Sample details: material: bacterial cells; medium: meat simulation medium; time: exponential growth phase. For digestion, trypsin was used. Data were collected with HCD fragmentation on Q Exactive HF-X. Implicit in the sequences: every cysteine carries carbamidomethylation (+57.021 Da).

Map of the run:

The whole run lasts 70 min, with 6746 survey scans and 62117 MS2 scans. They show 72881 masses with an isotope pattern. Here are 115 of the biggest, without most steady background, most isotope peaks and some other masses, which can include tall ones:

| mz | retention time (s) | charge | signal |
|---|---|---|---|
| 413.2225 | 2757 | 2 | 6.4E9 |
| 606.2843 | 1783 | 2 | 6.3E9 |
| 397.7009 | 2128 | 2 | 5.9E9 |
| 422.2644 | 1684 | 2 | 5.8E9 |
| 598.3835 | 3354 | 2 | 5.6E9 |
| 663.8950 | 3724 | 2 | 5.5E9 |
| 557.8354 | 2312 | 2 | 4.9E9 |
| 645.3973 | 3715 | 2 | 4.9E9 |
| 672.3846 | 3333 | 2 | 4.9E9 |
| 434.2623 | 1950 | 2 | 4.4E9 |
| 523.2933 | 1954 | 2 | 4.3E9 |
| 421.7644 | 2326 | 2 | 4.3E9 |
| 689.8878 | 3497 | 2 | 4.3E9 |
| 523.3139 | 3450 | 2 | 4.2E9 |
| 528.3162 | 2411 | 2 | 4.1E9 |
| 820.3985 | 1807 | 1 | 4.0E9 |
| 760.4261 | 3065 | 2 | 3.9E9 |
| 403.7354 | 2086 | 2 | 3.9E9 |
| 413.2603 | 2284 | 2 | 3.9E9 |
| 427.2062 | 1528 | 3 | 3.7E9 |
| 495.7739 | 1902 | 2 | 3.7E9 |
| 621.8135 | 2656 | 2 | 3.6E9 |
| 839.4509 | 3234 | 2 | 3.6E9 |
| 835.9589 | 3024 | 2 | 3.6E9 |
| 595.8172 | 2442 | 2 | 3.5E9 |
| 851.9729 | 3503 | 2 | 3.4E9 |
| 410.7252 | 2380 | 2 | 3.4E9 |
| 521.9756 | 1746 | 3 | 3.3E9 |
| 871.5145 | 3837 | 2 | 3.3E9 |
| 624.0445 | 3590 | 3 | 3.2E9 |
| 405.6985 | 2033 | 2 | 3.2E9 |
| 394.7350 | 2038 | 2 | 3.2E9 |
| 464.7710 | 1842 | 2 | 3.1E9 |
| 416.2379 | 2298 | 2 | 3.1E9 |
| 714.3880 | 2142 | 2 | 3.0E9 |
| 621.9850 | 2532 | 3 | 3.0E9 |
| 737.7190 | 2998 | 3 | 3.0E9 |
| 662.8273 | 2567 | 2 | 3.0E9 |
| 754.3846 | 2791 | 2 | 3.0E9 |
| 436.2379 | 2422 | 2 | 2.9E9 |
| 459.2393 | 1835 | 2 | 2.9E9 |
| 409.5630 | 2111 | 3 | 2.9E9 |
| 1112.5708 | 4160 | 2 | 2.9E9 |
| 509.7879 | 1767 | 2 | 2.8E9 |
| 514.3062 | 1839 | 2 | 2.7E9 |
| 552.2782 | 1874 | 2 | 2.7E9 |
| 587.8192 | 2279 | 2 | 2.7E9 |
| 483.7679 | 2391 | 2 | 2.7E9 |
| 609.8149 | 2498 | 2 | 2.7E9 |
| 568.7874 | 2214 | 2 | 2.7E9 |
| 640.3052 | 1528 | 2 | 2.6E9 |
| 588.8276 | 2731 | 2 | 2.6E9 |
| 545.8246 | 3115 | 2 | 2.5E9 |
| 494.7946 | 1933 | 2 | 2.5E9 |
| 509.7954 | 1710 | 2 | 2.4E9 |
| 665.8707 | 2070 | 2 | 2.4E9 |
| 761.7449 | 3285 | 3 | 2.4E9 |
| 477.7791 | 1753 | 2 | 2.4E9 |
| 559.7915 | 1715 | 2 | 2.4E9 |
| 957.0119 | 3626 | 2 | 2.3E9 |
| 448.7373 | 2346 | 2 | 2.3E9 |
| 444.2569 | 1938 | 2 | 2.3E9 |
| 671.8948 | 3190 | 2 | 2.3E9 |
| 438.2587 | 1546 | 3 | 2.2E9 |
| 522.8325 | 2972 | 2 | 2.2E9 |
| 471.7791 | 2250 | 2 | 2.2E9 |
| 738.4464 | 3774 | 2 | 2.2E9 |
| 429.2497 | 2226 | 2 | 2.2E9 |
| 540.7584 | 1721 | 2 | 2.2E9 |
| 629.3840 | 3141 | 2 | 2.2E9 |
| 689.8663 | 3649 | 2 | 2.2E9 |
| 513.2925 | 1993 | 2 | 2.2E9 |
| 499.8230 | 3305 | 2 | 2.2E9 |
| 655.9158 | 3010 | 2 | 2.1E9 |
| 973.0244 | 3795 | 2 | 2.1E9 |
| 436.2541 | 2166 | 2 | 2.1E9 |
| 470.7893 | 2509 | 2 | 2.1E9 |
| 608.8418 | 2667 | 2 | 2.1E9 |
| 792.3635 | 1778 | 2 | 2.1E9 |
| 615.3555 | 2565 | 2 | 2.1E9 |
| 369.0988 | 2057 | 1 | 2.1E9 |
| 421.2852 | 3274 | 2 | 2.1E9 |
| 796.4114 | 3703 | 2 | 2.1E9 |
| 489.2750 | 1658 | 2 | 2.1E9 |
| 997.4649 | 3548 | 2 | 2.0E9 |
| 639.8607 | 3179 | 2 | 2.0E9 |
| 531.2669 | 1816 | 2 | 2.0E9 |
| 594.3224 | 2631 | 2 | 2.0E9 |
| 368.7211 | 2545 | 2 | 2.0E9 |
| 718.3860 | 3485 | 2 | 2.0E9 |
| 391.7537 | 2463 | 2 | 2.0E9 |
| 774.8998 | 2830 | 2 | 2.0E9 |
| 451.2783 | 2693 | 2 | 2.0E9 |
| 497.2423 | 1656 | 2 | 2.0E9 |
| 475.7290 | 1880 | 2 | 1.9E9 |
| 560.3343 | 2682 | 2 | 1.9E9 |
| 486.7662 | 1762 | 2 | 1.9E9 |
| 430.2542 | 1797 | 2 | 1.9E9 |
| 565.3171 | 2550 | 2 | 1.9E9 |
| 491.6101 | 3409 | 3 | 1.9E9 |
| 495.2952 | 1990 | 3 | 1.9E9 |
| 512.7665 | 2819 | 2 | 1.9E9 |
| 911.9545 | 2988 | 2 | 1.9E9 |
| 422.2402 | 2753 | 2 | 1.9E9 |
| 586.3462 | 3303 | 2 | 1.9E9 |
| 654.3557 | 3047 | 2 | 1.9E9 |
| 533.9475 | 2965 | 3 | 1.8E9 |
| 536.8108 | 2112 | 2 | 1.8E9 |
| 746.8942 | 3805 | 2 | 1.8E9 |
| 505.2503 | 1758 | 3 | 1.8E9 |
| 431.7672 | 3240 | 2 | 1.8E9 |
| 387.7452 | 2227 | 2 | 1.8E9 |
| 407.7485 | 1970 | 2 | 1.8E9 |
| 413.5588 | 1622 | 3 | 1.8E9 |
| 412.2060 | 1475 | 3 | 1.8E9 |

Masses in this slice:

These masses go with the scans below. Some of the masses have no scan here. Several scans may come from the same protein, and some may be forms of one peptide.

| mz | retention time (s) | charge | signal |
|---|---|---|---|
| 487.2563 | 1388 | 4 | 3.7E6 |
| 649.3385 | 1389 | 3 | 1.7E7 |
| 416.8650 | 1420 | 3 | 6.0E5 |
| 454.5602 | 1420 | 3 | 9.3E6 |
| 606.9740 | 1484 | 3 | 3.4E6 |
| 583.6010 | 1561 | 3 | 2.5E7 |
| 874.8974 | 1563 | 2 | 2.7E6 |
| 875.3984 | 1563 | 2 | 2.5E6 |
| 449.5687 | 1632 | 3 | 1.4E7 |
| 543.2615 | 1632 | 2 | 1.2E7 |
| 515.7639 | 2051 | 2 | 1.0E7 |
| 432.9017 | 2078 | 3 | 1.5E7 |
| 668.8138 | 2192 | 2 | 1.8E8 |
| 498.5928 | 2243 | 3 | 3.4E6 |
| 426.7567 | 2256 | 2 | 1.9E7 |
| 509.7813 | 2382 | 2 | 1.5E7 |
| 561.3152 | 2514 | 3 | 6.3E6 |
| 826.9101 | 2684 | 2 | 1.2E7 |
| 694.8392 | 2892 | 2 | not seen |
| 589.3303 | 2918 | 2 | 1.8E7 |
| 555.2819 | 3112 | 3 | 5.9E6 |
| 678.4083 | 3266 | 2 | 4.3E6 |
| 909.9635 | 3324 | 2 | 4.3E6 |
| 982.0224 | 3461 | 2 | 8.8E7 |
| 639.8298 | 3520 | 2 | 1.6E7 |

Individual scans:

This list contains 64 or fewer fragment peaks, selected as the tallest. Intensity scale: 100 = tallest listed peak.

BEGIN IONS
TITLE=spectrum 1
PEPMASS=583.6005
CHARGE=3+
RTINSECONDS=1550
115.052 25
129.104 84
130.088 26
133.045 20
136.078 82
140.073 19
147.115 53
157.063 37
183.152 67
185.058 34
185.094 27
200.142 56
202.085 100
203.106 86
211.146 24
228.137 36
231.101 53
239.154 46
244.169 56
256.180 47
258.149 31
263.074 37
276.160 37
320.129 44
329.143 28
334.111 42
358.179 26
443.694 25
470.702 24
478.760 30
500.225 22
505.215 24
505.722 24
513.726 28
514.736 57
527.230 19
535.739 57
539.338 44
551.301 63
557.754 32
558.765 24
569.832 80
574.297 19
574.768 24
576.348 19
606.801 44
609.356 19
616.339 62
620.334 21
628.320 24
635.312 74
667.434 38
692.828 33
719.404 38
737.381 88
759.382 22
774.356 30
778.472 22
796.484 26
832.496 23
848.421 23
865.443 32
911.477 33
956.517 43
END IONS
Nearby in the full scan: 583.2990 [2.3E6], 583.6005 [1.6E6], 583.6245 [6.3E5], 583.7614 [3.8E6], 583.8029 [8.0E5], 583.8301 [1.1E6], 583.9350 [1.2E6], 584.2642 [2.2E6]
Best candidate: SNYDGPSYQGGQNHPK
Estimated probability: 99%
Protein: DNA translocase stage III sporulation protein (CKN69_08355, A0A7Z8CYU1)
Assigned peaks:
| m/z | ion |
|---|---|
| 129.10 | y(1)-H2O |
| 130.09 | y(1)-NH3 |
| 136.08 | imm(Y) |
| 147.12 | y(1) |
| 185.06 | b(2)-NH3 |
| 202.09 | b(2) |
| 244.17 | y(2) |
| 606.80 | y(11)^2+ |
| 635.31 | y(12)^2+ |
| 692.83 | y(13)^2+ |
| 737.38 | y(7) |
| 774.36 | y(14)^2+ |
| 848.42 | y(8)-NH3 |
| 865.44 | y(8) |
Likely also present: M[Oxidation]DALVESEKK (2+), giving b(2) 263.07, b(3) 334.11, y(5) 620.33, y(6) 719.40, y(7) 832.50

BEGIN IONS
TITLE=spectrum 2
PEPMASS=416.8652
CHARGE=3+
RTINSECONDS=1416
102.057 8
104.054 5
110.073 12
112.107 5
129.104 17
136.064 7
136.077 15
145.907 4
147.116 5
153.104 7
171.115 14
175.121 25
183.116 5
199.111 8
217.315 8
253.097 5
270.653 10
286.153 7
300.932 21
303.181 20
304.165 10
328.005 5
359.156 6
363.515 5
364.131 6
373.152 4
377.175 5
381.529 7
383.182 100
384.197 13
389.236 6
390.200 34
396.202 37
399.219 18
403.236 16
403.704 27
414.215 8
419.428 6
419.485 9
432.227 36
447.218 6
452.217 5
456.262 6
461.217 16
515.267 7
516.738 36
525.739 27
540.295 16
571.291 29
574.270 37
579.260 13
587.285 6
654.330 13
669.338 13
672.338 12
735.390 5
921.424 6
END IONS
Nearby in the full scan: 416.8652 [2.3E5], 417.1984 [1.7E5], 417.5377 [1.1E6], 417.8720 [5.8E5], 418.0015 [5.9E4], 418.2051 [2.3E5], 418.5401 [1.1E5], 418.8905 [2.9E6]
Best candidate: TPEDHEHVER
Estimated probability: 99%
Protein: Zinc ABC transporter ATP-binding protein (CKN69_09120, A0A2R8A3G3)
Assigned peaks:
| m/z | ion |
|---|---|
| 102.06 | imm(E) |
| 110.07 | imm(H) |
| 171.12 | a(2) |
| 175.12 | y(1) |
| 199.11 | b(2) |
| 270.65 | y(4)^2+ |
| 286.15 | y(2)-H2O |
| 304.17 | y(2) |
| 383.18 | y(9)^3+ |
| 403.24 | y(3) |
| 403.70 | y(6)^2+ |
| 452.22 | y(7)-H2O^2+ |
| 461.22 | y(7)^2+ |
| 516.74 | y(8)-H2O^2+ |
| 525.74 | y(8)^2+ |
| 540.30 | y(4) |
| 574.27 | y(9)^2+ |
| 669.34 | y(5) |
| 921.42 | y(7) |

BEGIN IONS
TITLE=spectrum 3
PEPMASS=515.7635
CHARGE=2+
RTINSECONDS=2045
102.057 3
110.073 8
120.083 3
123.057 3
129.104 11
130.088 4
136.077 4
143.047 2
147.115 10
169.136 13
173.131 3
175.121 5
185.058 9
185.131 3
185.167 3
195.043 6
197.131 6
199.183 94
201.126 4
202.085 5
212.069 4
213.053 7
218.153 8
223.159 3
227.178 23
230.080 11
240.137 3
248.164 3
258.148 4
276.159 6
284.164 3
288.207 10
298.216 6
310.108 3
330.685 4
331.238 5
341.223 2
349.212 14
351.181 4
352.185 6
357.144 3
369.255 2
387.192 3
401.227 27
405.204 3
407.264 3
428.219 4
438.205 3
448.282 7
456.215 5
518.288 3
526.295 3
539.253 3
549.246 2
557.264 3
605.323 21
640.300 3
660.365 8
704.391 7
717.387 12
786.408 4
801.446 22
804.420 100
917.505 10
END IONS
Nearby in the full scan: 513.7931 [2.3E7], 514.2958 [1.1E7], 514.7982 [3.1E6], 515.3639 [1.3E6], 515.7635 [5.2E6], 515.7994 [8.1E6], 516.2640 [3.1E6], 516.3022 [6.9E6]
Best candidate: DNPVSLEEK
Estimated probability: 99%
Protein: DNA translocase stage III sporulation protein (CKN69_08355, A0A7Z8CYU1)
Assigned peaks:
| m/z | ion |
|---|---|
| 102.06 | imm(E) |
| 129.10 | y(1)-H2O |
| 130.09 | y(1)-NH3 |
| 147.12 | y(1) |
| 202.09 | a(2) |
| 212.07 | b(2)-H2O |
| 213.05 | b(2)-NH3 |
| 230.08 | b(2) |
| 258.15 | y(2)-H2O |
| 276.16 | y(2) |
| 284.16 | PVS internal |
| 310.11 | b(3)-NH3 |
| 387.19 | y(3)-H2O |
| 401.23 | y(7)^2+ |
| 405.20 | y(3) |
| 518.29 | y(4) |
| 526.30 | PVSLE internal |
| 605.32 | y(5) |
| 704.39 | y(6) |
| 801.45 | y(7) |
Likely also present: IISGPDVTTK (2+), giving b(2) 227.18, y(2) 248.16, y(3) 349.21, y(4) 448.28, y(6) 660.37, y(7) 717.39, y(8) 804.42, y(9) 917.51

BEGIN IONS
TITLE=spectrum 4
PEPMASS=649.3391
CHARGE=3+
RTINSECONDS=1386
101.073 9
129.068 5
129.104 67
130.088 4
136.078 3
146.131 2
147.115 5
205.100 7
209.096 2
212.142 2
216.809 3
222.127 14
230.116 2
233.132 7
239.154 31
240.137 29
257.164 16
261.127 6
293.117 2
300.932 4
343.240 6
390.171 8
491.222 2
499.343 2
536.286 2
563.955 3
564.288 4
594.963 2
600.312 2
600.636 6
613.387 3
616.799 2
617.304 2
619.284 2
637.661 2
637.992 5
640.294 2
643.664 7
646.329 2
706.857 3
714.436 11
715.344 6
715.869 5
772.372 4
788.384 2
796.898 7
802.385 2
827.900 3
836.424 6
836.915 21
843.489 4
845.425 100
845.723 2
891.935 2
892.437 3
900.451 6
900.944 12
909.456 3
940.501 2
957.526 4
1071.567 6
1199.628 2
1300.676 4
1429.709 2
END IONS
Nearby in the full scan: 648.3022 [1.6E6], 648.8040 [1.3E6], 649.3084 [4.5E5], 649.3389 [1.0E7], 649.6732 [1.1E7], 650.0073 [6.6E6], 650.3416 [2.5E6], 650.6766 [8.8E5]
Best candidate: KQPYETQNNETNRPVK
Estimated probability: 99%
Protein: DNA translocase stage III sporulation protein (CKN69_08355, A0A7Z8CYU1)
Assigned peaks:
| m/z | ion |
|---|---|
| 101.07 | imm(Q) |
| 129.10 | y(1)-H2O |
| 130.09 | y(1)-NH3 |
| 136.08 | imm(Y) |
| 147.12 | y(1) |
| 230.12 | TQ internal |
| 233.13 | PY-CO internal |
| 239.15 | b(2)-H2O |
| 240.14 | b(2)-NH3 |
| 257.16 | b(2) |
| 261.13 | PY internal |
| 293.12 | YE internal |
| 343.24 | y(3) |
| 390.17 | PYE internal |
| 491.22 | PYET internal |
| 499.34 | y(4) |
| 536.29 | y(9)^2+ |
| 563.96 | y(14)^3+ |
| 564.29 | y(14)^3+ 13C |
| 600.31 | y(10)^2+ |
| 613.39 | y(5) |
| 619.28 | PYETQ internal |
| 643.66 | parent-NH3^3+ |
| 646.33 | b(5) |
| 706.86 | y(12)-NH3^2+ |
| 714.44 | y(6) |
| 788.38 | y(13)-NH3^2+ |
| 796.90 | y(13)^2+ |
| 802.39 | b(13)^2+ |
| 836.42 | y(14)-H2O^2+ |
| 836.92 | y(14)-NH3^2+ |
| 843.49 | y(7) |
| 845.43 | y(14)^2+ |
| 891.94 | b(15)-NH3^2+ |
| 892.44 | b(15)-NH3^2+ 13C |
| 900.45 | b(15)^2+ |
| 900.94 | y(15)-NH3^2+ |
| 909.46 | y(15)^2+ |
| 940.50 | y(8)-NH3 |
| 957.53 | y(8) |
| 1071.57 | y(9) |
| 1199.63 | y(10) |
| 1300.68 | y(11) |
| 1429.71 | y(12) |

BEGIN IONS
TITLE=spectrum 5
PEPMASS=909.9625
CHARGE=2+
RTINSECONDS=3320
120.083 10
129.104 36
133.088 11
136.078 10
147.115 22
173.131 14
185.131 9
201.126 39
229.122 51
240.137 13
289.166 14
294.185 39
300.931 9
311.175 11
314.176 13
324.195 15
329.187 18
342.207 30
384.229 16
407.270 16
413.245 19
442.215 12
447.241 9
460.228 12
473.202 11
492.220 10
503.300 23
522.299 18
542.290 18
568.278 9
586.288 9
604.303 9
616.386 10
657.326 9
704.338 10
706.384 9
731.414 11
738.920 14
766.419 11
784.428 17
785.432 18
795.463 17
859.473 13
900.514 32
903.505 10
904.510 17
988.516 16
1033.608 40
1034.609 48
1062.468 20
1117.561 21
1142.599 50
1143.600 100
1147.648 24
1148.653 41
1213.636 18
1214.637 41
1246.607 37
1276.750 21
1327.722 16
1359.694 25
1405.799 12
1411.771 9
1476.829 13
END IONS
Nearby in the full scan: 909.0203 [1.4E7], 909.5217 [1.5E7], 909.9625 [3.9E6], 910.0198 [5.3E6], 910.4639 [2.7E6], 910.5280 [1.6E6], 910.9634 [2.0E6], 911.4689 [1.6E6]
Best candidate: SLAGMIEEEQDITINR
Estimated probability: 99%
Protein: DNA translocase stage III sporulation protein (CKN69_08355, A0A7Z8CYU1)
Assigned peaks:
| m/z | ion |
|---|---|
| 173.13 | a(2) |
| 201.13 | b(2) |
| 289.17 | y(2) |
| 311.18 | b(4)-H2O |
| 329.19 | b(4) |
| 442.22 | b(5)-H2O |
| 460.23 | b(5) |
| 503.30 | y(4) |
| 616.39 | y(5) |
| 731.41 | y(6) |
| 859.47 | y(7) |
| 988.52 | y(8) |
| 1117.56 | y(9) |
| 1246.61 | y(10) |
| 1359.69 | y(11) |
Likely also present: EVIAEKNPTTLVDIFK (2+), giving y(1) 147.12, b(2) 229.12, y(2) 294.19, b(3) 342.21, y(3) 407.27, b(4) 413.25, y(4) 522.30, b(5) 542.29, b(7) 784.43, y(9) 1033.61, y(10) 1147.65

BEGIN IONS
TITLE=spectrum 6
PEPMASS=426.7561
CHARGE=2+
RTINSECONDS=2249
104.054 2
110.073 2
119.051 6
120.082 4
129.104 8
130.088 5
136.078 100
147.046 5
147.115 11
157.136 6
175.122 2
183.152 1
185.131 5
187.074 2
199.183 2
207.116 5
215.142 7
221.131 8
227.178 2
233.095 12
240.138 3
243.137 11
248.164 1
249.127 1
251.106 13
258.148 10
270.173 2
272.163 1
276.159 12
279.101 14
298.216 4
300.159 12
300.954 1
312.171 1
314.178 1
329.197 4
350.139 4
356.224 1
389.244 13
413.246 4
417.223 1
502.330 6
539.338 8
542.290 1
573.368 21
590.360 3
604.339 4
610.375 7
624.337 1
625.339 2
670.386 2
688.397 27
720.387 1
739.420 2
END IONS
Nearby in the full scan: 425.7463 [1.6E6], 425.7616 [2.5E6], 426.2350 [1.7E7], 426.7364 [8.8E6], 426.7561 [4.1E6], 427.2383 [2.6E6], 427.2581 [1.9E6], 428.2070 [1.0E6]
Best candidate: IEAPIPGR
Estimated probability: 90%
Protein: DNA translocase stage III sporulation protein (CKN69_08355, A0A7Z8CYU1)
Assigned peaks:
| m/z | ion |
|---|---|
| 175.12 | y(1) |
| 215.14 | a(2) |
| 243.14 | b(2) |
| 270.17 | y(5)^2+ |
| 312.17 | y(3)-NH3 |
| 314.18 | b(3) |
| 329.20 | y(3) |
| 539.34 | y(5) |
| 610.38 | y(6) |
| 739.42 | y(7) |
Likely also present: YDALLEK (2+), giving y(1) 147.12, y(2) 276.16, b(2) 279.10, b(3) 350.14, y(3) 389.24, y(4) 502.33, y(5) 573.37, y(6) 688.40

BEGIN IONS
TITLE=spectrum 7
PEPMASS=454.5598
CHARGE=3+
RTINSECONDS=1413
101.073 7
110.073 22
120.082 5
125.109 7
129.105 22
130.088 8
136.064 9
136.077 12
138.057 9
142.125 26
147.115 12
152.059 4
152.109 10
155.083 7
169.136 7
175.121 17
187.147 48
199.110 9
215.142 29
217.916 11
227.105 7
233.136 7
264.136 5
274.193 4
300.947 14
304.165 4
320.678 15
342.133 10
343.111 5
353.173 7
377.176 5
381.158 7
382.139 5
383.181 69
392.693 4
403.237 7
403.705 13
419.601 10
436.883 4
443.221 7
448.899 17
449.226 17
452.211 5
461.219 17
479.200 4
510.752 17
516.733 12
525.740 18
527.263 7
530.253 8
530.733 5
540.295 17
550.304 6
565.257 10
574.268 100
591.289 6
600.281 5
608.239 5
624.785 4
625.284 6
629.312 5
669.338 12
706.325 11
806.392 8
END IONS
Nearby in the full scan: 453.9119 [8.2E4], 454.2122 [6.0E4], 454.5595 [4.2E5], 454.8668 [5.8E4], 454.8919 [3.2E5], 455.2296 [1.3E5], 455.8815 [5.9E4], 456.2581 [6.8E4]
Relative to scan 2, this peptide measures about 113.08 Da heavier. The two peak together, so the shorter may have broken off the longer in the ion source. Shared peaks include that scan's y(3), y(4), y(5), y(6)^2+, y(7)^2+, y(8)^2+, y(9)^2+ and y(9)^3+.
Best candidate: LTPEDHEHVER
Estimated probability: 99%
Protein: Zinc ABC transporter ATP-binding protein (CKN69_09120, A0A2R8A3G3)
Assigned peaks:
| m/z | ion |
|---|---|
| 110.07 | imm(H) |
| 175.12 | y(1) |
| 187.15 | a(2) |
| 199.11 | TP internal |
| 215.14 | b(2) |
| 227.11 | PE internal |
| 304.17 | y(2) |
| 342.13 | PED internal |
| 382.14 | EDH internal |
| 383.18 | y(9)^3+ |
| 403.24 | y(3) |
| 403.71 | y(6)^2+ |
| 452.21 | y(7)-H2O^2+ |
| 461.22 | y(7)^2+ |
| 516.73 | y(8)-H2O^2+ |
| 525.74 | y(8)^2+ |
| 540.30 | y(4) |
| 565.26 | y(9)-H2O^2+ |
| 574.27 | y(9)^2+ |
| 608.24 | PEDHE internal |
| 624.79 | y(10)^2+ |
| 625.28 | y(10)^2+ 13C |
| 669.34 | y(5) |
| 806.39 | y(6) |

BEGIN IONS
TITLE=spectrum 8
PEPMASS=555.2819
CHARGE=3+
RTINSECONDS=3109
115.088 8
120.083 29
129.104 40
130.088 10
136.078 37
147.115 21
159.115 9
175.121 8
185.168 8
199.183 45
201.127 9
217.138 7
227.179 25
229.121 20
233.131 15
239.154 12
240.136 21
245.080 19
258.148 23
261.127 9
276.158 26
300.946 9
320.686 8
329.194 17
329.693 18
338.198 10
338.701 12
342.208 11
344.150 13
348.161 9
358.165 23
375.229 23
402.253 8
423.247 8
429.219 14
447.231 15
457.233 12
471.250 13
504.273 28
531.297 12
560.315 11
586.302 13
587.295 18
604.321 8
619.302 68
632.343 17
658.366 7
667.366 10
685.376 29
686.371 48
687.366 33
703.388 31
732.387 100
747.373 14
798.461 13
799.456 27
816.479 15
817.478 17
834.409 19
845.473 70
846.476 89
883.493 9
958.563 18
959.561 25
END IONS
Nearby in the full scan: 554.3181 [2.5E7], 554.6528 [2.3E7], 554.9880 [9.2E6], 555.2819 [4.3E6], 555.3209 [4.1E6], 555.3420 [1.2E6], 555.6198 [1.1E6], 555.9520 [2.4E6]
Best candidate: FKFPFYSDTEQVR
Estimated probability: 90%
Protein: DNA translocase stage III sporulation protein (CKN69_08355, A0A7Z8CYU1)
Assigned peaks:
| m/z | ion |
|---|---|
| 120.08 | imm(F) |
| 136.08 | imm(Y) |
| 175.12 | y(1) |
| 402.25 | y(3) |
| 423.25 | b(3) |
| 531.30 | y(4) |
| 632.34 | y(5) |
| 667.37 | b(5) |
| 747.37 | y(6) |
| 834.41 | y(7) |
Likely also present: QKPYSVILLDEVEK (3+), giving y(1) 147.12, y(2) 276.16, y(3) 375.23, y(4) 504.27, b(5) 604.32, y(5) 619.30, b(6) 703.39, y(6) 732.39, y(7) 845.47, y(8) 958.56

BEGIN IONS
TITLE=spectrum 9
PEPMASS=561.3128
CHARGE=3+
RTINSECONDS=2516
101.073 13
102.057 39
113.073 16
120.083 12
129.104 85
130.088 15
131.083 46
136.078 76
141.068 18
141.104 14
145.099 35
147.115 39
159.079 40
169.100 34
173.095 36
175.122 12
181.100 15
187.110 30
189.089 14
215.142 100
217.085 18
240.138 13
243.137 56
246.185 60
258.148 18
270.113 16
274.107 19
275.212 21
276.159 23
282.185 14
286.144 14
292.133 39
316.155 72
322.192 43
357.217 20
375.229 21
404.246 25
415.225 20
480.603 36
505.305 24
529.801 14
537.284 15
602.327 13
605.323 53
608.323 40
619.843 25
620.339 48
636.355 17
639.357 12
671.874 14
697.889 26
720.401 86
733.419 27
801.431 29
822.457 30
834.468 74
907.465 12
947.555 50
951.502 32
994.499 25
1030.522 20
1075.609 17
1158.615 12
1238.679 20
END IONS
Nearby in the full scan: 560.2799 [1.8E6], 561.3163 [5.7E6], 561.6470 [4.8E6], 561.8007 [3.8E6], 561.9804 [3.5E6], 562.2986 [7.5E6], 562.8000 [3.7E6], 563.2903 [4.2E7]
Against scan 3, the neutral mass is about 651.40 Da heavier. The peaks in common include that scan's y(1), y(2) and y(5).
Best candidate: IEPALKDNPVSLEEK
Estimated probability: 99%
Protein: DNA translocase stage III sporulation protein (CKN69_08355, A0A7Z8CYU1)
Assigned peaks:
| m/z | ion |
|---|---|
| 102.06 | imm(E) |
| 129.10 | y(1)-H2O |
| 130.09 | y(1)-NH3 |
| 147.12 | y(1) |
| 215.14 | a(2) |
| 243.14 | b(2) |
| 258.15 | y(2)-H2O |
| 276.16 | y(2) |
| 282.19 | PAL internal |
| 357.22 | LKD internal |
| 480.60 | y(13)^3+ |
| 605.32 | y(5) |
| 636.36 | y(11)^2+ |
| 639.36 | PALKDN internal |
| 671.87 | y(12)^2+ |
| 720.40 | y(13)^2+ |
| 1030.52 | y(9) |
| 1158.62 | y(10) |
Likely also present: ASEGVYQITLDTEKK (3+), giving b(2) 159.08, y(2) 275.21, y(4) 505.31, y(6) 733.42, y(7) 834.47, y(8) 947.56, y(9) 1075.61, y(10) 1238.68

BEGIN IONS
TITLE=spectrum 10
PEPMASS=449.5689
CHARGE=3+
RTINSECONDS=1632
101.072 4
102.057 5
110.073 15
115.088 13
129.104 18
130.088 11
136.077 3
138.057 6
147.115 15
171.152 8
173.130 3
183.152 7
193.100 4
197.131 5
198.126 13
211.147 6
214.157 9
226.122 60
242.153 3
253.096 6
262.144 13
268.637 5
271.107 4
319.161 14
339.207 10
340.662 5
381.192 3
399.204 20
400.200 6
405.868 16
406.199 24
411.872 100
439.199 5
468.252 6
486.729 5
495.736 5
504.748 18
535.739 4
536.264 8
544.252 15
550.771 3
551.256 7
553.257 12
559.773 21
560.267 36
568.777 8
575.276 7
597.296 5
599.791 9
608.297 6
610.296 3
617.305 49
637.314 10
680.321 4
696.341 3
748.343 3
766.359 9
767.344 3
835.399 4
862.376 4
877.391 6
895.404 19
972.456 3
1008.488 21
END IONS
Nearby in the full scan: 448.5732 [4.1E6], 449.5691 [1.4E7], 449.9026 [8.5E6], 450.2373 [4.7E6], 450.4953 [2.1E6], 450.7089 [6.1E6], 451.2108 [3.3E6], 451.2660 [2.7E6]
Best candidate: IPQIEETHHDK
Estimated probability: 99%
Protein: a variant or close relative of DNA translocase stage III sporulation protein (CKN69_08355, A0A7Z8CYU1)
Assigned peaks:
| m/z | ion |
|---|---|
| 101.07 | imm(Q) |
| 102.06 | imm(E) |
| 110.07 | imm(H) |
| 129.10 | y(1)-H2O |
| 130.09 | y(1)-NH3 |
| 147.12 | y(1) |
| 183.15 | a(2) |
| 198.13 | PQ-CO internal |
| 211.15 | b(2) |
| 214.16 | QI-CO internal |
| 226.12 | PQ internal |
| 242.15 | QI internal |
| 253.10 | HD internal |
| 262.14 | y(2) |
| 268.64 | y(4)^2+ |
| 319.16 | y(5)^2+ |
| 339.21 | b(3) |
| 381.19 | y(3)-H2O |
| 399.20 | y(3) |
| 411.87 | y(10)^3+ |
| 439.20 | y(7)-H2O^2+ |
| 468.25 | PQIE internal |
| 504.75 | y(8)^2+ |
| 536.26 | y(4) |
| 559.77 | y(9)-H2O^2+ |
| 560.27 | y(9)-NH3^2+ |
| 568.78 | y(9)^2+ |
| 597.30 | PQIEE internal |
| 608.30 | y(10)-H2O^2+ |
| 617.31 | y(10)^2+ |
| 637.31 | y(5) |
| 748.34 | y(6)-H2O |
| 766.36 | y(6) |
| 877.39 | y(7)-H2O |
| 895.40 | y(7) |
| 1008.49 | y(8) |

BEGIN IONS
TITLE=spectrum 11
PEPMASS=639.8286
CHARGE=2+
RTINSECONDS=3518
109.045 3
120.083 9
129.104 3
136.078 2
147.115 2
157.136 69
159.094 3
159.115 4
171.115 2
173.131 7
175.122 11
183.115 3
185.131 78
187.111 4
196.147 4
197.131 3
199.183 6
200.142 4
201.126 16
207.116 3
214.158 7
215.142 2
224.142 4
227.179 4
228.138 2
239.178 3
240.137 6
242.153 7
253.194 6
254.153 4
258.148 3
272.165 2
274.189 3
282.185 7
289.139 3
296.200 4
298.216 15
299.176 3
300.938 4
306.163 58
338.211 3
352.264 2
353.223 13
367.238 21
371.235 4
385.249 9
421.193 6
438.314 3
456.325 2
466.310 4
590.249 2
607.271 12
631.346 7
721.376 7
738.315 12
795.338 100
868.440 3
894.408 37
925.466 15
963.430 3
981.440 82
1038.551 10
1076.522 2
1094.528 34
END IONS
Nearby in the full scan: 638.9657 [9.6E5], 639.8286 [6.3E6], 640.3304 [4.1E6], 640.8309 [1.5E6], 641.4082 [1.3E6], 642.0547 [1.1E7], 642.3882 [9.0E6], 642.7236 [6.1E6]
Best candidate: ALLSVGMWDMR
Estimated probability: 99%
Protein: Zinc ABC transporter ATP-binding protein (CKN69_09120, A0A2R8A3G3)
Assigned peaks:
| m/z | ion |
|---|---|
| 157.14 | a(2) |
| 159.09 | imm(W) |
| 159.12 | SV-CO internal |
| 173.13 | LS-CO internal |
| 175.12 | y(1) |
| 183.12 | LS-H2O internal |
| 185.13 | b(2) |
| 187.11 | SV internal |
| 199.18 | LL-CO internal |
| 201.13 | LS internal |
| 227.18 | LL internal |
| 289.14 | y(2)-NH3 |
| 298.22 | b(3) |
| 306.16 | y(2) |
| 367.24 | b(4)-H2O |
| 385.25 | b(4) |
| 421.19 | y(3) |
| 466.31 | b(5)-H2O |
| 590.25 | y(4)-NH3 |
| 607.27 | y(4) |
| 738.32 | y(5) |
| 795.34 | y(6) |
| 894.41 | y(7) |
| 963.43 | y(8)-H2O |
| 981.44 | y(8) |
| 1076.52 | y(9)-H2O |
| 1094.53 | y(9) |

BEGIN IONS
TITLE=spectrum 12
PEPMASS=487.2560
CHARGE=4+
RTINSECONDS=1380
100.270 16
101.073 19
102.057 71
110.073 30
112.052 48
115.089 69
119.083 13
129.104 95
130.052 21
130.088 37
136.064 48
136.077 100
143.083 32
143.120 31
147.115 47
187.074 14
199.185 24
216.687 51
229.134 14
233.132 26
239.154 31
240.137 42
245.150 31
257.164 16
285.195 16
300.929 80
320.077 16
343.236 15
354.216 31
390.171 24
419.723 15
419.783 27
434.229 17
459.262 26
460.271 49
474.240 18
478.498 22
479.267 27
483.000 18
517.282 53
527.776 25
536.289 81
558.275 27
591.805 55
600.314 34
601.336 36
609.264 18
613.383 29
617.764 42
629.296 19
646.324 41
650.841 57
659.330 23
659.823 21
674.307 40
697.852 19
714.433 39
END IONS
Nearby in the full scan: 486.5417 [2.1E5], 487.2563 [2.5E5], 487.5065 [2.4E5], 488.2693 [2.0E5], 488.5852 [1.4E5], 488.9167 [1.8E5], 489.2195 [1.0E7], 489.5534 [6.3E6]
Same neutral mass as scan 4, in a different charge state and at about the same time. Recurring here: scan 4's b(2), b(5), y(1), y(3), y(5), y(6), y(9)^2+ and y(10)^2+.
Best candidate: KQPYETQNNETNRPVK
Estimated probability: 99%
Protein: DNA translocase stage III sporulation protein (CKN69_08355, A0A7Z8CYU1)
Assigned peaks:
| m/z | ion |
|---|---|
| 101.07 | imm(Q) |
| 102.06 | imm(E) |
| 129.10 | y(1)-H2O |
| 130.09 | y(1)-NH3 |
| 136.08 | imm(Y) |
| 147.12 | y(1) |
| 239.15 | b(2)-H2O |
| 240.14 | b(2)-NH3 |
| 257.16 | b(2) |
| 343.24 | y(3) |
| 354.22 | b(3) |
| 390.17 | PYE internal |
| 434.23 | y(11)^3+ |
| 479.27 | y(8)^2+ |
| 483.00 | parent-NH3^4+ |
| 517.28 | b(4) |
| 527.78 | y(9)-NH3^2+ |
| 536.29 | y(9)^2+ |
| 591.81 | y(10)-NH3^2+ |
| 600.31 | y(10)^2+ |
| 613.38 | y(5) |
| 629.30 | b(5)-NH3 |
| 646.32 | b(5) |
| 650.84 | y(11)^2+ |
| 714.43 | y(6) |

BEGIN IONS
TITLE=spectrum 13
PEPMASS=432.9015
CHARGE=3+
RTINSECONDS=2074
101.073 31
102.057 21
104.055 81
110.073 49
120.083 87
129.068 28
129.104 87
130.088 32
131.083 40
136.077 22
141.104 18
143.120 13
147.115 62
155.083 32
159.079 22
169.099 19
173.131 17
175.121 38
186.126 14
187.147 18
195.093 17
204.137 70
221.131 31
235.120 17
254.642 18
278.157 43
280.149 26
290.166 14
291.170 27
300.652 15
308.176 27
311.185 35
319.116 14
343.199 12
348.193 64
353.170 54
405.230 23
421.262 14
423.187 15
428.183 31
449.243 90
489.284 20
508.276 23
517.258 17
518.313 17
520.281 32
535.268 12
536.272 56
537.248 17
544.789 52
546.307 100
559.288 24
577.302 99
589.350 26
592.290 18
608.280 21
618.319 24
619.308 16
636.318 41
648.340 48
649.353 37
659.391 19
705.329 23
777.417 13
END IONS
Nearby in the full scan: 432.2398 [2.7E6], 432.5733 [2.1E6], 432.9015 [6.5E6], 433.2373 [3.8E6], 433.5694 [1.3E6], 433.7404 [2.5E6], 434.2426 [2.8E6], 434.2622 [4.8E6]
Best candidate: MPHGLIAGATGSGK
Estimated probability: 99%
Protein: DNA translocase stage III sporulation protein (CKN69_08355, A0A7Z8CYU1)
Assigned peaks:
| m/z | ion |
|---|---|
| 104.06 | imm(M) |
| 110.07 | imm(H) |
| 129.10 | y(1)-H2O |
| 130.09 | y(1)-NH3 |
| 147.12 | y(1) |
| 186.13 | y(2)-H2O |
| 204.14 | y(2) |
| 280.15 | y(7)-H2O^2+ |
| 291.17 | y(3) |
| 308.18 | HGL internal |
| 311.19 | y(11)^3+ |
| 348.19 | y(4) |
| 405.23 | PHGL internal |
| 421.26 | HGLI internal |
| 423.19 | b(4) |
| 449.24 | y(5) |
| 508.28 | a(5) |
| 518.31 | PHGLI internal |
| 520.28 | y(6) |
| 536.27 | b(5) |
| 559.29 | y(7)-H2O |
| 577.30 | y(7) |
| 589.35 | PHGLIA internal |
| 648.34 | y(8) |
| 649.35 | b(6) |
| 777.42 | b(8) |

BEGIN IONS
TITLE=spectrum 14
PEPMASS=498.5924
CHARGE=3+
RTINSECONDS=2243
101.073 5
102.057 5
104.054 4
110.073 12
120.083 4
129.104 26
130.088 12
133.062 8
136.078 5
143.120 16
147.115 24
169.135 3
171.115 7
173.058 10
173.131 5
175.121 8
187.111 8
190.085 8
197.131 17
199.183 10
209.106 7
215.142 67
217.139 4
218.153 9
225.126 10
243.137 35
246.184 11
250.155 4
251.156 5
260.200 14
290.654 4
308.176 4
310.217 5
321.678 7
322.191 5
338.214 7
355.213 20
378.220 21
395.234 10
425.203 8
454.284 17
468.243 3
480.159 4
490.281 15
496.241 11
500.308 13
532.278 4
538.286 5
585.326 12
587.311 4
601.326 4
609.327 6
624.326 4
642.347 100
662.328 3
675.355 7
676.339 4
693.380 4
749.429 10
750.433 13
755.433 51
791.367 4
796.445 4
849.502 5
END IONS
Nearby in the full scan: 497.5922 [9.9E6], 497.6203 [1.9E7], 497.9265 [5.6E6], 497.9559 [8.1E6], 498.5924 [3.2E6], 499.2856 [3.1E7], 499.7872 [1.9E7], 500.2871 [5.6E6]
Best candidate: GILMVTHDHDDIK
Estimated probability: 90%
Protein: Zinc ABC transporter ATP-binding protein (CKN69_09120, A0A2R8A3G3)
Assigned peaks:
| m/z | ion |
|---|---|
| 104.05 | imm(M) |
| 110.07 | imm(H) |
| 130.09 | y(1)-NH3 |
| 143.12 | a(2) |
| 147.12 | y(1) |
| 171.12 | b(2) |
| 260.20 | y(2) |
| 662.33 | y(11)^2+ |

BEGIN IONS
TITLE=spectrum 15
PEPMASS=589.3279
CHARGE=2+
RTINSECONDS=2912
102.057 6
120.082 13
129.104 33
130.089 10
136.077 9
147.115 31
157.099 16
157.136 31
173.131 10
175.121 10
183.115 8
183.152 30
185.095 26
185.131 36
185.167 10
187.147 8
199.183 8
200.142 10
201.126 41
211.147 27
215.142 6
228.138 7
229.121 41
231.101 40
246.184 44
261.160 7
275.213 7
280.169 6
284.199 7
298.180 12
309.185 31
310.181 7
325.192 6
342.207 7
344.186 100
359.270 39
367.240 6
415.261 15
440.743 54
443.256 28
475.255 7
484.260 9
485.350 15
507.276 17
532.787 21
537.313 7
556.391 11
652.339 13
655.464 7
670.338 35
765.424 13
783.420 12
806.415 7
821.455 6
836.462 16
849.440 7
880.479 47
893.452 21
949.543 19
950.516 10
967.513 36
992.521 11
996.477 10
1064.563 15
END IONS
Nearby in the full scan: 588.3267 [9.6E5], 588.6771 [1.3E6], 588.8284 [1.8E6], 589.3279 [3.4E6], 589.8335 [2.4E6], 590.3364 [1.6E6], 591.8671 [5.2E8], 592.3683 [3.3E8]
Best candidate: IPSPIYGFQR
Estimated probability: 99%
Protein: DNA translocase stage III sporulation protein (CKN69_08355, A0A7Z8CYU1)
Assigned peaks:
| m/z | ion |
|---|---|
| 120.08 | imm(F) |
| 136.08 | imm(Y) |
| 175.12 | y(1) |
| 183.15 | a(2) |
| 211.15 | b(2) |
| 280.17 | b(3)-H2O |
| 298.18 | b(3) |
| 440.74 | y(7)^2+ |
| 475.26 | y(8)-H2O^2+ |
| 484.26 | y(8)^2+ |
| 507.28 | y(4) |
| 532.79 | y(9)^2+ |
| 670.34 | y(5) |
| 783.42 | y(6) |
| 880.48 | y(7) |
| 967.51 | y(8) |
| 1064.56 | y(9) |

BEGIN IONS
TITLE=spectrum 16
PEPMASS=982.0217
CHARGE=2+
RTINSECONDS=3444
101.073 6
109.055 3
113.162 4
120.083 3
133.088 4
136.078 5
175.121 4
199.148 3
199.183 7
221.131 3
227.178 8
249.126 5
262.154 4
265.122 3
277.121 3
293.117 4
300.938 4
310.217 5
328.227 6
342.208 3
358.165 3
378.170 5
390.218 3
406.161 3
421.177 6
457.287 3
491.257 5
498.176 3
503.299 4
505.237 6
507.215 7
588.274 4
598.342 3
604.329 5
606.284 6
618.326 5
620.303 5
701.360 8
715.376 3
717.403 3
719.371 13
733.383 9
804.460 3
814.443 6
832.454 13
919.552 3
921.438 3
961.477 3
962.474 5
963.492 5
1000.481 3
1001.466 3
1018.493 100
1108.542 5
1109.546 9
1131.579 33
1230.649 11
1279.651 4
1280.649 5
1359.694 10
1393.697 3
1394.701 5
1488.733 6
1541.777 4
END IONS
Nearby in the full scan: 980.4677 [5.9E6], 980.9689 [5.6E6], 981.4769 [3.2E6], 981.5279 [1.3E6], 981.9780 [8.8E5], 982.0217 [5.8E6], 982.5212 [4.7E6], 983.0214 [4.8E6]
Best candidate: LITFEEVLPTSEVENSR
Estimated probability: 99%
Protein: DNA translocase stage III sporulation protein (CKN69_08355, A0A7Z8CYU1)
Assigned peaks:
| m/z | ion |
|---|---|
| 120.08 | imm(F) |
| 175.12 | y(1) |
| 199.18 | a(2) |
| 221.13 | TF-CO internal |
| 227.18 | b(2) |
| 249.13 | TF internal |
| 262.15 | y(2) |
| 277.12 | FE internal |
| 310.22 | b(3)-H2O |
| 328.23 | b(3) |
| 342.21 | EVL internal |
| 358.17 | EEV internal |
| 378.17 | TFE internal |
| 457.29 | b(4)-H2O |
| 491.26 | ITFE internal |
| 505.24 | y(4) |
| 507.22 | TFEE internal |
| 715.38 | b(6)-H2O |
| 733.38 | b(6) |
| 804.46 | a(7) |
| 814.44 | b(7)-H2O |
| 832.45 | b(7) |
| 921.44 | y(8) |
| 1000.48 | y(9)-H2O |
| 1001.47 | y(9)-NH3 |
| 1018.49 | y(9) |
| 1131.58 | y(10) |
| 1230.65 | y(11) |
| 1488.73 | y(13) |

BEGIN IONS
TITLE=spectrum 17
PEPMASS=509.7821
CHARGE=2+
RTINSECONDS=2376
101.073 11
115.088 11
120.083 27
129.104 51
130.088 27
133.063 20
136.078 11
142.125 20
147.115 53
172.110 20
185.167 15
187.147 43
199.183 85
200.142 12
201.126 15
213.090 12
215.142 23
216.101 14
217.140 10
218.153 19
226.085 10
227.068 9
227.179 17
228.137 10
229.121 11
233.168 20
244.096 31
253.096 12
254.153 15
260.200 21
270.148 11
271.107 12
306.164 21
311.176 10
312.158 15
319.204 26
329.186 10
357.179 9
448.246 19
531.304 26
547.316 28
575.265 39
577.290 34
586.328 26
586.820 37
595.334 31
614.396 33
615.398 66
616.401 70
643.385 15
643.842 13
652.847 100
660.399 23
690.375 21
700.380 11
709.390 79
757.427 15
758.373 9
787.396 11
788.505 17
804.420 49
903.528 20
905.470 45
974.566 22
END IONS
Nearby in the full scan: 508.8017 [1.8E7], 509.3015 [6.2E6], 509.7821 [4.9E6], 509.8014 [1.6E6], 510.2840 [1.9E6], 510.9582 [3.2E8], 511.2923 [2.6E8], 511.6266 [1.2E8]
Best candidate: ITNLSDDLK
Estimated probability: 99%
Protein: DNA translocase stage III sporulation protein (CKN69_08355, A0A7Z8CYU1)
Assigned peaks:
| m/z | ion |
|---|---|
| 129.10 | y(1)-H2O |
| 130.09 | y(1)-NH3 |
| 147.12 | y(1) |
| 187.15 | a(2) |
| 215.14 | b(2) |
| 260.20 | y(2) |
| 311.18 | b(3)-H2O |
| 312.16 | b(3)-NH3 |
| 329.19 | b(3) |
| 577.29 | y(5) |
| 690.38 | y(6) |
| 787.40 | y(7)-NH3 |
| 804.42 | y(7) |
| 905.47 | y(8) |

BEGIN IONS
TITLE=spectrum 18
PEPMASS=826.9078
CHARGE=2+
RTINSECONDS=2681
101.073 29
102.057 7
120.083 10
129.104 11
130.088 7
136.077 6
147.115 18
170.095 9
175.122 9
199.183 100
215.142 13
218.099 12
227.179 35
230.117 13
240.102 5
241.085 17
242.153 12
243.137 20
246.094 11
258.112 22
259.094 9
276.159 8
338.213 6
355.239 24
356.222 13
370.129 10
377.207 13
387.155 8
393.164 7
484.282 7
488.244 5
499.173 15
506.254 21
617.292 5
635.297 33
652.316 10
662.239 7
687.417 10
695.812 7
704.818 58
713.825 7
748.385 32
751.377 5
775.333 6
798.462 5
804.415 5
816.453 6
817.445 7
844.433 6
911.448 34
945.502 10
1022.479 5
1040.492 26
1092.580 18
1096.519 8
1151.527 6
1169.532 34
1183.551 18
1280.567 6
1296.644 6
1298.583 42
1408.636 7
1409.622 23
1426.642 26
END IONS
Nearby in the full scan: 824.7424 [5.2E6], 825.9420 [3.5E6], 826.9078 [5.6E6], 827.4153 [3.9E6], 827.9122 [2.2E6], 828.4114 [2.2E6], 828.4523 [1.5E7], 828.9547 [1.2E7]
Best candidate: LIQEEEYLEETEK
Estimated probability: 99%
Protein: DNA translocase stage III sporulation protein (CKN69_08355, A0A7Z8CYU1)
Assigned peaks:
| m/z | ion |
|---|---|
| 101.07 | imm(Q) |
| 102.06 | imm(E) |
| 129.10 | y(1)-H2O |
| 130.09 | y(1)-NH3 |
| 136.08 | imm(Y) |
| 147.12 | y(1) |
| 199.18 | a(2) |
| 215.14 | LE-CO internal |
| 227.18 | b(2) |
| 230.12 | QE-CO internal |
| 240.10 | QE-H2O internal |
| 241.09 | EE-H2O internal |
| 242.15 | IQ internal |
| 243.14 | LE internal |
| 258.11 | QE internal |
| 259.09 | EE internal |
| 276.16 | y(2) |
| 338.21 | b(3)-NH3 |
| 355.24 | b(3) |
| 377.21 | y(3) |
| 387.16 | QEE internal |
| 484.28 | b(4) |
| 488.24 | y(4)-H2O |
| 506.25 | y(4) |
| 617.29 | y(5)-H2O |
| 635.30 | y(5) |
| 704.82 | y(11)-H2O^2+ |
| 713.83 | y(11)^2+ |
| 748.39 | y(6) |
| 911.45 | y(7) |
| 1022.48 | y(8)-H2O |
| 1040.49 | y(8) |
| 1151.53 | y(9)-H2O |
| 1169.53 | y(9) |
| 1280.57 | y(10)-H2O |
| 1298.58 | y(10) |
| 1408.64 | y(11)-H2O |
| 1409.62 | y(11)-NH3 |
| 1426.64 | y(11) |

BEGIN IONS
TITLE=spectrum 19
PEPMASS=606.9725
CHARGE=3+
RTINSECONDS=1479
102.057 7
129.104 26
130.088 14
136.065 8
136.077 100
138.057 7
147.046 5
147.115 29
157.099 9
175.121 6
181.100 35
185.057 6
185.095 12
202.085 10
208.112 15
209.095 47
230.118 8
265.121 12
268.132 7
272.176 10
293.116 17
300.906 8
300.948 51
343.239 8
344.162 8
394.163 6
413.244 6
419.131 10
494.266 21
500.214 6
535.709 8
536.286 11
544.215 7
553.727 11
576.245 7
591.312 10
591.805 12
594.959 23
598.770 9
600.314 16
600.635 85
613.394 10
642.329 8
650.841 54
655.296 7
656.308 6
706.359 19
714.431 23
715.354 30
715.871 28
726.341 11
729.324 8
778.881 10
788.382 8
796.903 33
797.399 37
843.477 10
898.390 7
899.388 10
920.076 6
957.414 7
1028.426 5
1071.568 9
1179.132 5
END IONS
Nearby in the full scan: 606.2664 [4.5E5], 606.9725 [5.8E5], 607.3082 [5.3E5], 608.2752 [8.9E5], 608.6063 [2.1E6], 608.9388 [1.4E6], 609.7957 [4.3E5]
Best candidate: QPYETQNNETNRPVK as its M+1 isotope
Estimated probability: 99%
Protein: DNA translocase stage III sporulation protein (CKN69_08355, A0A7Z8CYU1)
Assigned peaks:
| m/z | ion |
|---|---|
| 102.06 | imm(E) |
| 129.10 | y(1)-H2O |
| 130.09 | y(1)-NH3 |
| 136.08 | imm(Y) |
| 147.12 | y(1) |
| 208.11 | b(2)-H2O |
| 209.10 | b(2)-NH3 |
| 265.12 | YE-CO internal |
| 293.12 | YE internal |
| 343.24 | y(3) |
| 344.16 | TQN internal |
| 394.16 | YET internal |
| 413.24 | y(7)-H2O^2+ |
| 500.21 | b(4)-H2O |
| 536.29 | y(9)^2+ |
| 591.31 | y(10)-H2O^2+ |
| 591.81 | y(10)-NH3^2+ |
| 600.31 | y(10)^2+ |
| 600.64 | parent-H2O^3+ |
| 613.39 | y(5) |
| 642.33 | y(11)-NH3^2+ |
| 650.84 | y(11)^2+ |
| 706.36 | y(12)-H2O^2+ |
| 714.43 | y(6) |
| 715.35 | y(12)^2+ |
| 729.32 | b(6)-H2O |
| 788.38 | y(13)-NH3^2+ |
| 796.90 | y(13)^2+ |
| 797.40 | y(13)^2+ 13C |
| 843.48 | y(7) |
| 957.41 | b(8)-H2O |
| 1071.57 | y(9) |

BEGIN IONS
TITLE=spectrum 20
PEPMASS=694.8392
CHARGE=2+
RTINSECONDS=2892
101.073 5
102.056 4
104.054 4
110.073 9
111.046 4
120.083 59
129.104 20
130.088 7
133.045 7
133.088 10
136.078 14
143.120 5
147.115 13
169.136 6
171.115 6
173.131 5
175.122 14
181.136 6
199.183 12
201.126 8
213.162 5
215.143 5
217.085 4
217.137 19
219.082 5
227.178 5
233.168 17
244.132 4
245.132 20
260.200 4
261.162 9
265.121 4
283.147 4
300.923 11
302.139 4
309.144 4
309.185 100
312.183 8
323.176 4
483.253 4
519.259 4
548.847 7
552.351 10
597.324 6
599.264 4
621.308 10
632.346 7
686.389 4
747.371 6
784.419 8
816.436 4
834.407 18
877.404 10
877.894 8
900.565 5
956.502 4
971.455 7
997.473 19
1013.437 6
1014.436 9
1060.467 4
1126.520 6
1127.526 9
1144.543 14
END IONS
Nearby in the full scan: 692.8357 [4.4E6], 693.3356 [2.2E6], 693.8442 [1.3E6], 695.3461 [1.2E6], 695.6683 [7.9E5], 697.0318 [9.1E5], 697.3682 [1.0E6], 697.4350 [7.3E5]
Compared with scan 8, the neutral mass is about 275.16 Da lighter. Recurring here: that scan's y(1), y(5), y(6) and y(7).
Best candidate: FPFYSDTEQVR
Estimated probability: 99%
Protein: DNA translocase stage III sporulation protein (CKN69_08355, A0A7Z8CYU1)
Assigned peaks:
| m/z | ion |
|---|---|
| 101.07 | imm(Q) |
| 102.06 | imm(E) |
| 120.08 | imm(F) |
| 136.08 | imm(Y) |
| 175.12 | y(1) |
| 217.14 | a(2) |
| 245.13 | b(2) |
| 621.31 | y(10)^2+ |
| 632.35 | y(5) |
| 747.37 | y(6) |
| 834.41 | y(7) |
| 997.47 | y(8) |
| 1127.53 | y(9)-NH3 |
| 1144.54 | y(9) |

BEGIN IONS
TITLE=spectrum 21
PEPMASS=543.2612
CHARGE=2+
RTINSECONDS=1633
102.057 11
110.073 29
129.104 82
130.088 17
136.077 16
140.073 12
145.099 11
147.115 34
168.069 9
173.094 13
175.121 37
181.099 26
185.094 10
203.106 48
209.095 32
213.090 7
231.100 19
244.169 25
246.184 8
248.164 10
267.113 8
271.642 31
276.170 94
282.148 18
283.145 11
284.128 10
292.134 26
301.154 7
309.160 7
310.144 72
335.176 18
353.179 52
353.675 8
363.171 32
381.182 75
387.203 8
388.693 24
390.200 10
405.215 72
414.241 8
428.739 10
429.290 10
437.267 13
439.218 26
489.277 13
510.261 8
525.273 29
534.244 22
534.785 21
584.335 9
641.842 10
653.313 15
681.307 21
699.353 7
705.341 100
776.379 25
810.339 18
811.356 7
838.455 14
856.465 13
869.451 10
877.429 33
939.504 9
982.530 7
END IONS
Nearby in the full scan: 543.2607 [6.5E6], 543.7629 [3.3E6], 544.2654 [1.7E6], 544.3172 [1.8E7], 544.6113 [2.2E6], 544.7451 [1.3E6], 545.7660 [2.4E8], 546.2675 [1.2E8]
Best candidate: [Gln->pyro-Glu]-QPTAYHETR
Estimated probability: 99%
Protein: DNA translocase stage III sporulation protein (CKN69_08355, A0A7Z8CYU1)
Assigned peaks:
| m/z | ion |
|---|---|
| 102.06 | imm(E) |
| 110.07 | imm(H) |
| 136.08 | imm(Y) |
| 145.10 | TA-CO internal |
| 173.09 | TA internal |
| 175.12 | y(1) |
| 181.10 | a(2) |
| 203.11 | ET-CO internal |
| 209.10 | b(2) |
| 213.09 | ET-H2O internal |
| 231.10 | ET internal |
| 267.11 | HE internal |
| 271.64 | y(4)^2+ |
| 276.17 | y(2) |
| 282.15 | a(3) |
| 292.13 | b(3)-H2O |
| 310.14 | b(3) |
| 363.17 | b(4)-H2O |
| 381.18 | b(4) |
| 387.20 | y(3)-H2O |
| 388.69 | y(6)^2+ |
| 405.22 | y(3) |
| 439.22 | y(7)^2+ |
| 653.31 | a(6) |
| 681.31 | b(6) |
| 705.34 | y(5) |
| 776.38 | y(6) |
| 877.43 | y(7) |

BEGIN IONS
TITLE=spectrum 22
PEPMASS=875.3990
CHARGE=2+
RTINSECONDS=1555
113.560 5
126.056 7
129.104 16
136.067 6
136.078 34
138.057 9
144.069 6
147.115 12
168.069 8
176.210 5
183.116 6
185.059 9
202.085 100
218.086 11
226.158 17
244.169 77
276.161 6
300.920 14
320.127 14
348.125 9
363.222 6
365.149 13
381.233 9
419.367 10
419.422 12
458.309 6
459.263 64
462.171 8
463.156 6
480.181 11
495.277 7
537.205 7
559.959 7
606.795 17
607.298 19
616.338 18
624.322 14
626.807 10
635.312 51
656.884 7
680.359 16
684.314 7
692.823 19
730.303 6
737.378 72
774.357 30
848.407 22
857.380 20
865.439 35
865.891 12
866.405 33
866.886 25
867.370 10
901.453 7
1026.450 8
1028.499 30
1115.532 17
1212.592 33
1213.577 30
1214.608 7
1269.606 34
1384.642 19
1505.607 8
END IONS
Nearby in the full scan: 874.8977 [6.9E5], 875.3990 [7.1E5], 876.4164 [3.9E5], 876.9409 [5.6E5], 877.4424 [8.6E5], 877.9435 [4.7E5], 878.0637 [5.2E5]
Best candidate: SNYDGPSYQGGQNHPK as its M+1 isotope
Estimated probability: 99%
Protein: DNA translocase stage III sporulation protein (CKN69_08355, A0A7Z8CYU1)
Assigned peaks:
| m/z | ion |
|---|---|
| 129.10 | y(1)-H2O |
| 136.08 | imm(Y) |
| 147.12 | y(1) |
| 185.06 | b(2)-NH3 |
| 202.09 | b(2) |
| 226.16 | y(2)-H2O |
| 244.17 | y(2) |
| 348.13 | b(3)-NH3 |
| 363.22 | y(3)-H2O |
| 365.15 | b(3) |
| 381.23 | y(3) |
| 462.17 | b(4)-H2O |
| 463.16 | b(4)-NH3 |
| 480.18 | b(4) |
| 495.28 | y(4) |
| 537.21 | b(5) |
| 606.80 | y(11)^2+ |
| 607.30 | y(11)^2+ 13C |
| 626.81 | y(12)-NH3^2+ |
| 635.31 | y(12)^2+ |
| 680.36 | y(6) |
| 684.31 | y(13)-NH3^2+ |
| 692.82 | y(13)^2+ |
| 737.38 | y(7) |
| 774.36 | y(14)^2+ |
| 848.41 | y(8)-NH3 |
| 865.44 | y(8) |
| 865.89 | parent-H2O^2+ |
| 1028.50 | y(9) |
| 1115.53 | y(10) |
| 1212.59 | y(11) |
| 1269.61 | y(12) |
| 1384.64 | y(13) |
| 1505.61 | b(14) |

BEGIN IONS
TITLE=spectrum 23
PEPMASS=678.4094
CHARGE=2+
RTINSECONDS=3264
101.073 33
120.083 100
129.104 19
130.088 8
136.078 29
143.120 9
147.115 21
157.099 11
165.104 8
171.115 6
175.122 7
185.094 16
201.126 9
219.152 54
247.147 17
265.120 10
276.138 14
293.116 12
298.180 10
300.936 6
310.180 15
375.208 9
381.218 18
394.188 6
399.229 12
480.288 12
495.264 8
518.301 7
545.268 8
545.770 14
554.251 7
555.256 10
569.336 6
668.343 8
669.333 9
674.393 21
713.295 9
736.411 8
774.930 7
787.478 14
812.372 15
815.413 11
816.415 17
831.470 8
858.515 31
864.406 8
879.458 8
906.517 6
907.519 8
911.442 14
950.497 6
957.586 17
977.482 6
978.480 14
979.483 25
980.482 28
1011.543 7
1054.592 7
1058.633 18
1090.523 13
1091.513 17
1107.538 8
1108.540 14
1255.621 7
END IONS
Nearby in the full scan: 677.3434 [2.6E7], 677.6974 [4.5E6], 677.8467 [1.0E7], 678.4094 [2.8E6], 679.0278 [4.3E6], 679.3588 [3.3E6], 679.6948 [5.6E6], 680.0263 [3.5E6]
Best candidate: SPLTVAIGVNLSGK
Estimated probability: 99%
Protein: DNA translocase stage III sporulation protein (CKN69_08355, A0A7Z8CYU1)
Assigned peaks:
| m/z | ion |
|---|---|
| 129.10 | y(1)-H2O |
| 130.09 | y(1)-NH3 |
| 147.12 | y(1) |
| 157.10 | a(2) |
| 185.09 | b(2) |
| 298.18 | b(3) |
| 381.22 | b(4)-H2O |
| 399.23 | b(4) |
| 480.29 | b(5)-H2O |
| 518.30 | y(5) |
| 569.34 | b(6) |
| 674.39 | y(7) |
| 787.48 | y(8) |
| 858.52 | y(9) |
| 957.59 | y(10) |
| 1058.63 | y(11) |
Likely also present: AHANPSTQGLFGIIQGAGYK (3+), giving y(2) 310.18, b(4) 394.19, y(5) 495.26, y(7) 736.41, b(9) 864.41, y(9) 906.52

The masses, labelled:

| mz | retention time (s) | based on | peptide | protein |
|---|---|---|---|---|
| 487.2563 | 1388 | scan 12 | KQPYETQNNETNRPVK | DNA translocase stage III sporulation protein (A0A7Z8CYU1) |
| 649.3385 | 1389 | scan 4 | KQPYETQNNETNRPVK | DNA translocase stage III sporulation protein (A0A7Z8CYU1) |
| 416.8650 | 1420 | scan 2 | TPEDHEHVER | Zinc ABC transporter ATP-binding protein (A0A2R8A3G3) |
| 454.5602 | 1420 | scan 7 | LTPEDHEHVER | Zinc ABC transporter ATP-binding protein (A0A2R8A3G3) |
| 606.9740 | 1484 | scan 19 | QPYETQNNETNRPVK as its M+1 isotope | DNA translocase stage III sporulation protein (A0A7Z8CYU1) |
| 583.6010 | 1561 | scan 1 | SNYDGPSYQGGQNHPK | DNA translocase stage III sporulation protein (A0A7Z8CYU1) |
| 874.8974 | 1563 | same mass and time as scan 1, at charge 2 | SNYDGPSYQGGQNHPK | DNA translocase stage III sporulation protein (A0A7Z8CYU1) |
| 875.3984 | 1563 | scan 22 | SNYDGPSYQGGQNHPK as its M+1 isotope | DNA translocase stage III sporulation protein (A0A7Z8CYU1) |
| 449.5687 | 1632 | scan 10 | IPQIEETHHDK | a variant or close relative of DNA translocase stage III sporulation protein (A0A7Z8CYU1) |
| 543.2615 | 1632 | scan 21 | [Gln->pyro-Glu]-QPTAYHETR | DNA translocase stage III sporulation protein (A0A7Z8CYU1) |
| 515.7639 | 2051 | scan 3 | DNPVSLEEK | DNA translocase stage III sporulation protein (A0A7Z8CYU1) |
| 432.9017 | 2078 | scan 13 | MPHGLIAGATGSGK | DNA translocase stage III sporulation protein (A0A7Z8CYU1) |
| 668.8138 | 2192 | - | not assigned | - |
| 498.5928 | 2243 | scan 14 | GILMVTHDHDDIK | Zinc ABC transporter ATP-binding protein (A0A2R8A3G3) |
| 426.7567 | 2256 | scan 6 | IEAPIPGR | DNA translocase stage III sporulation protein (A0A7Z8CYU1) |
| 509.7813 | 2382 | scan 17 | ITNLSDDLK | DNA translocase stage III sporulation protein (A0A7Z8CYU1) |
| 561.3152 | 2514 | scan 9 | IEPALKDNPVSLEEK | DNA translocase stage III sporulation protein (A0A7Z8CYU1) |
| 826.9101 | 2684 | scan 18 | LIQEEEYLEETEK | DNA translocase stage III sporulation protein (A0A7Z8CYU1) |
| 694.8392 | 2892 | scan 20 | FPFYSDTEQVR | DNA translocase stage III sporulation protein (A0A7Z8CYU1) |
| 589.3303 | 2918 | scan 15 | IPSPIYGFQR | DNA translocase stage III sporulation protein (A0A7Z8CYU1) |
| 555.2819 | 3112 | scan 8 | FKFPFYSDTEQVR | DNA translocase stage III sporulation protein (A0A7Z8CYU1) |
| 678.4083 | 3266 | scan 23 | SPLTVAIGVNLSGK | DNA translocase stage III sporulation protein (A0A7Z8CYU1) |
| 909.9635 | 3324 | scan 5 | SLAGMIEEEQDITINR | DNA translocase stage III sporulation protein (A0A7Z8CYU1) |
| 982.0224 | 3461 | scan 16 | LITFEEVLPTSEVENSR | DNA translocase stage III sporulation protein (A0A7Z8CYU1) |
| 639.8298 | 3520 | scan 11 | ALLSVGMWDMR | Zinc ABC transporter ATP-binding protein (A0A2R8A3G3) |

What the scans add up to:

- Scans 1, 3, 4, 5, 6, 8, 9, 10, 12, 13, 15, 16, 17, 18, 19, 20, 21, 22 and 23: 17 peptides of DNA translocase stage III sporulation protein (CKN69_08355, A0A7Z8CYU1) or of its close relatives.
- Scans 2, 7, 11 and 14: 4 peptides of Zinc ABC transporter ATP-binding protein (CKN69_09120, A0A2R8A3G3). These scans cover residues 110-131 and 190-202 of its 235 residues.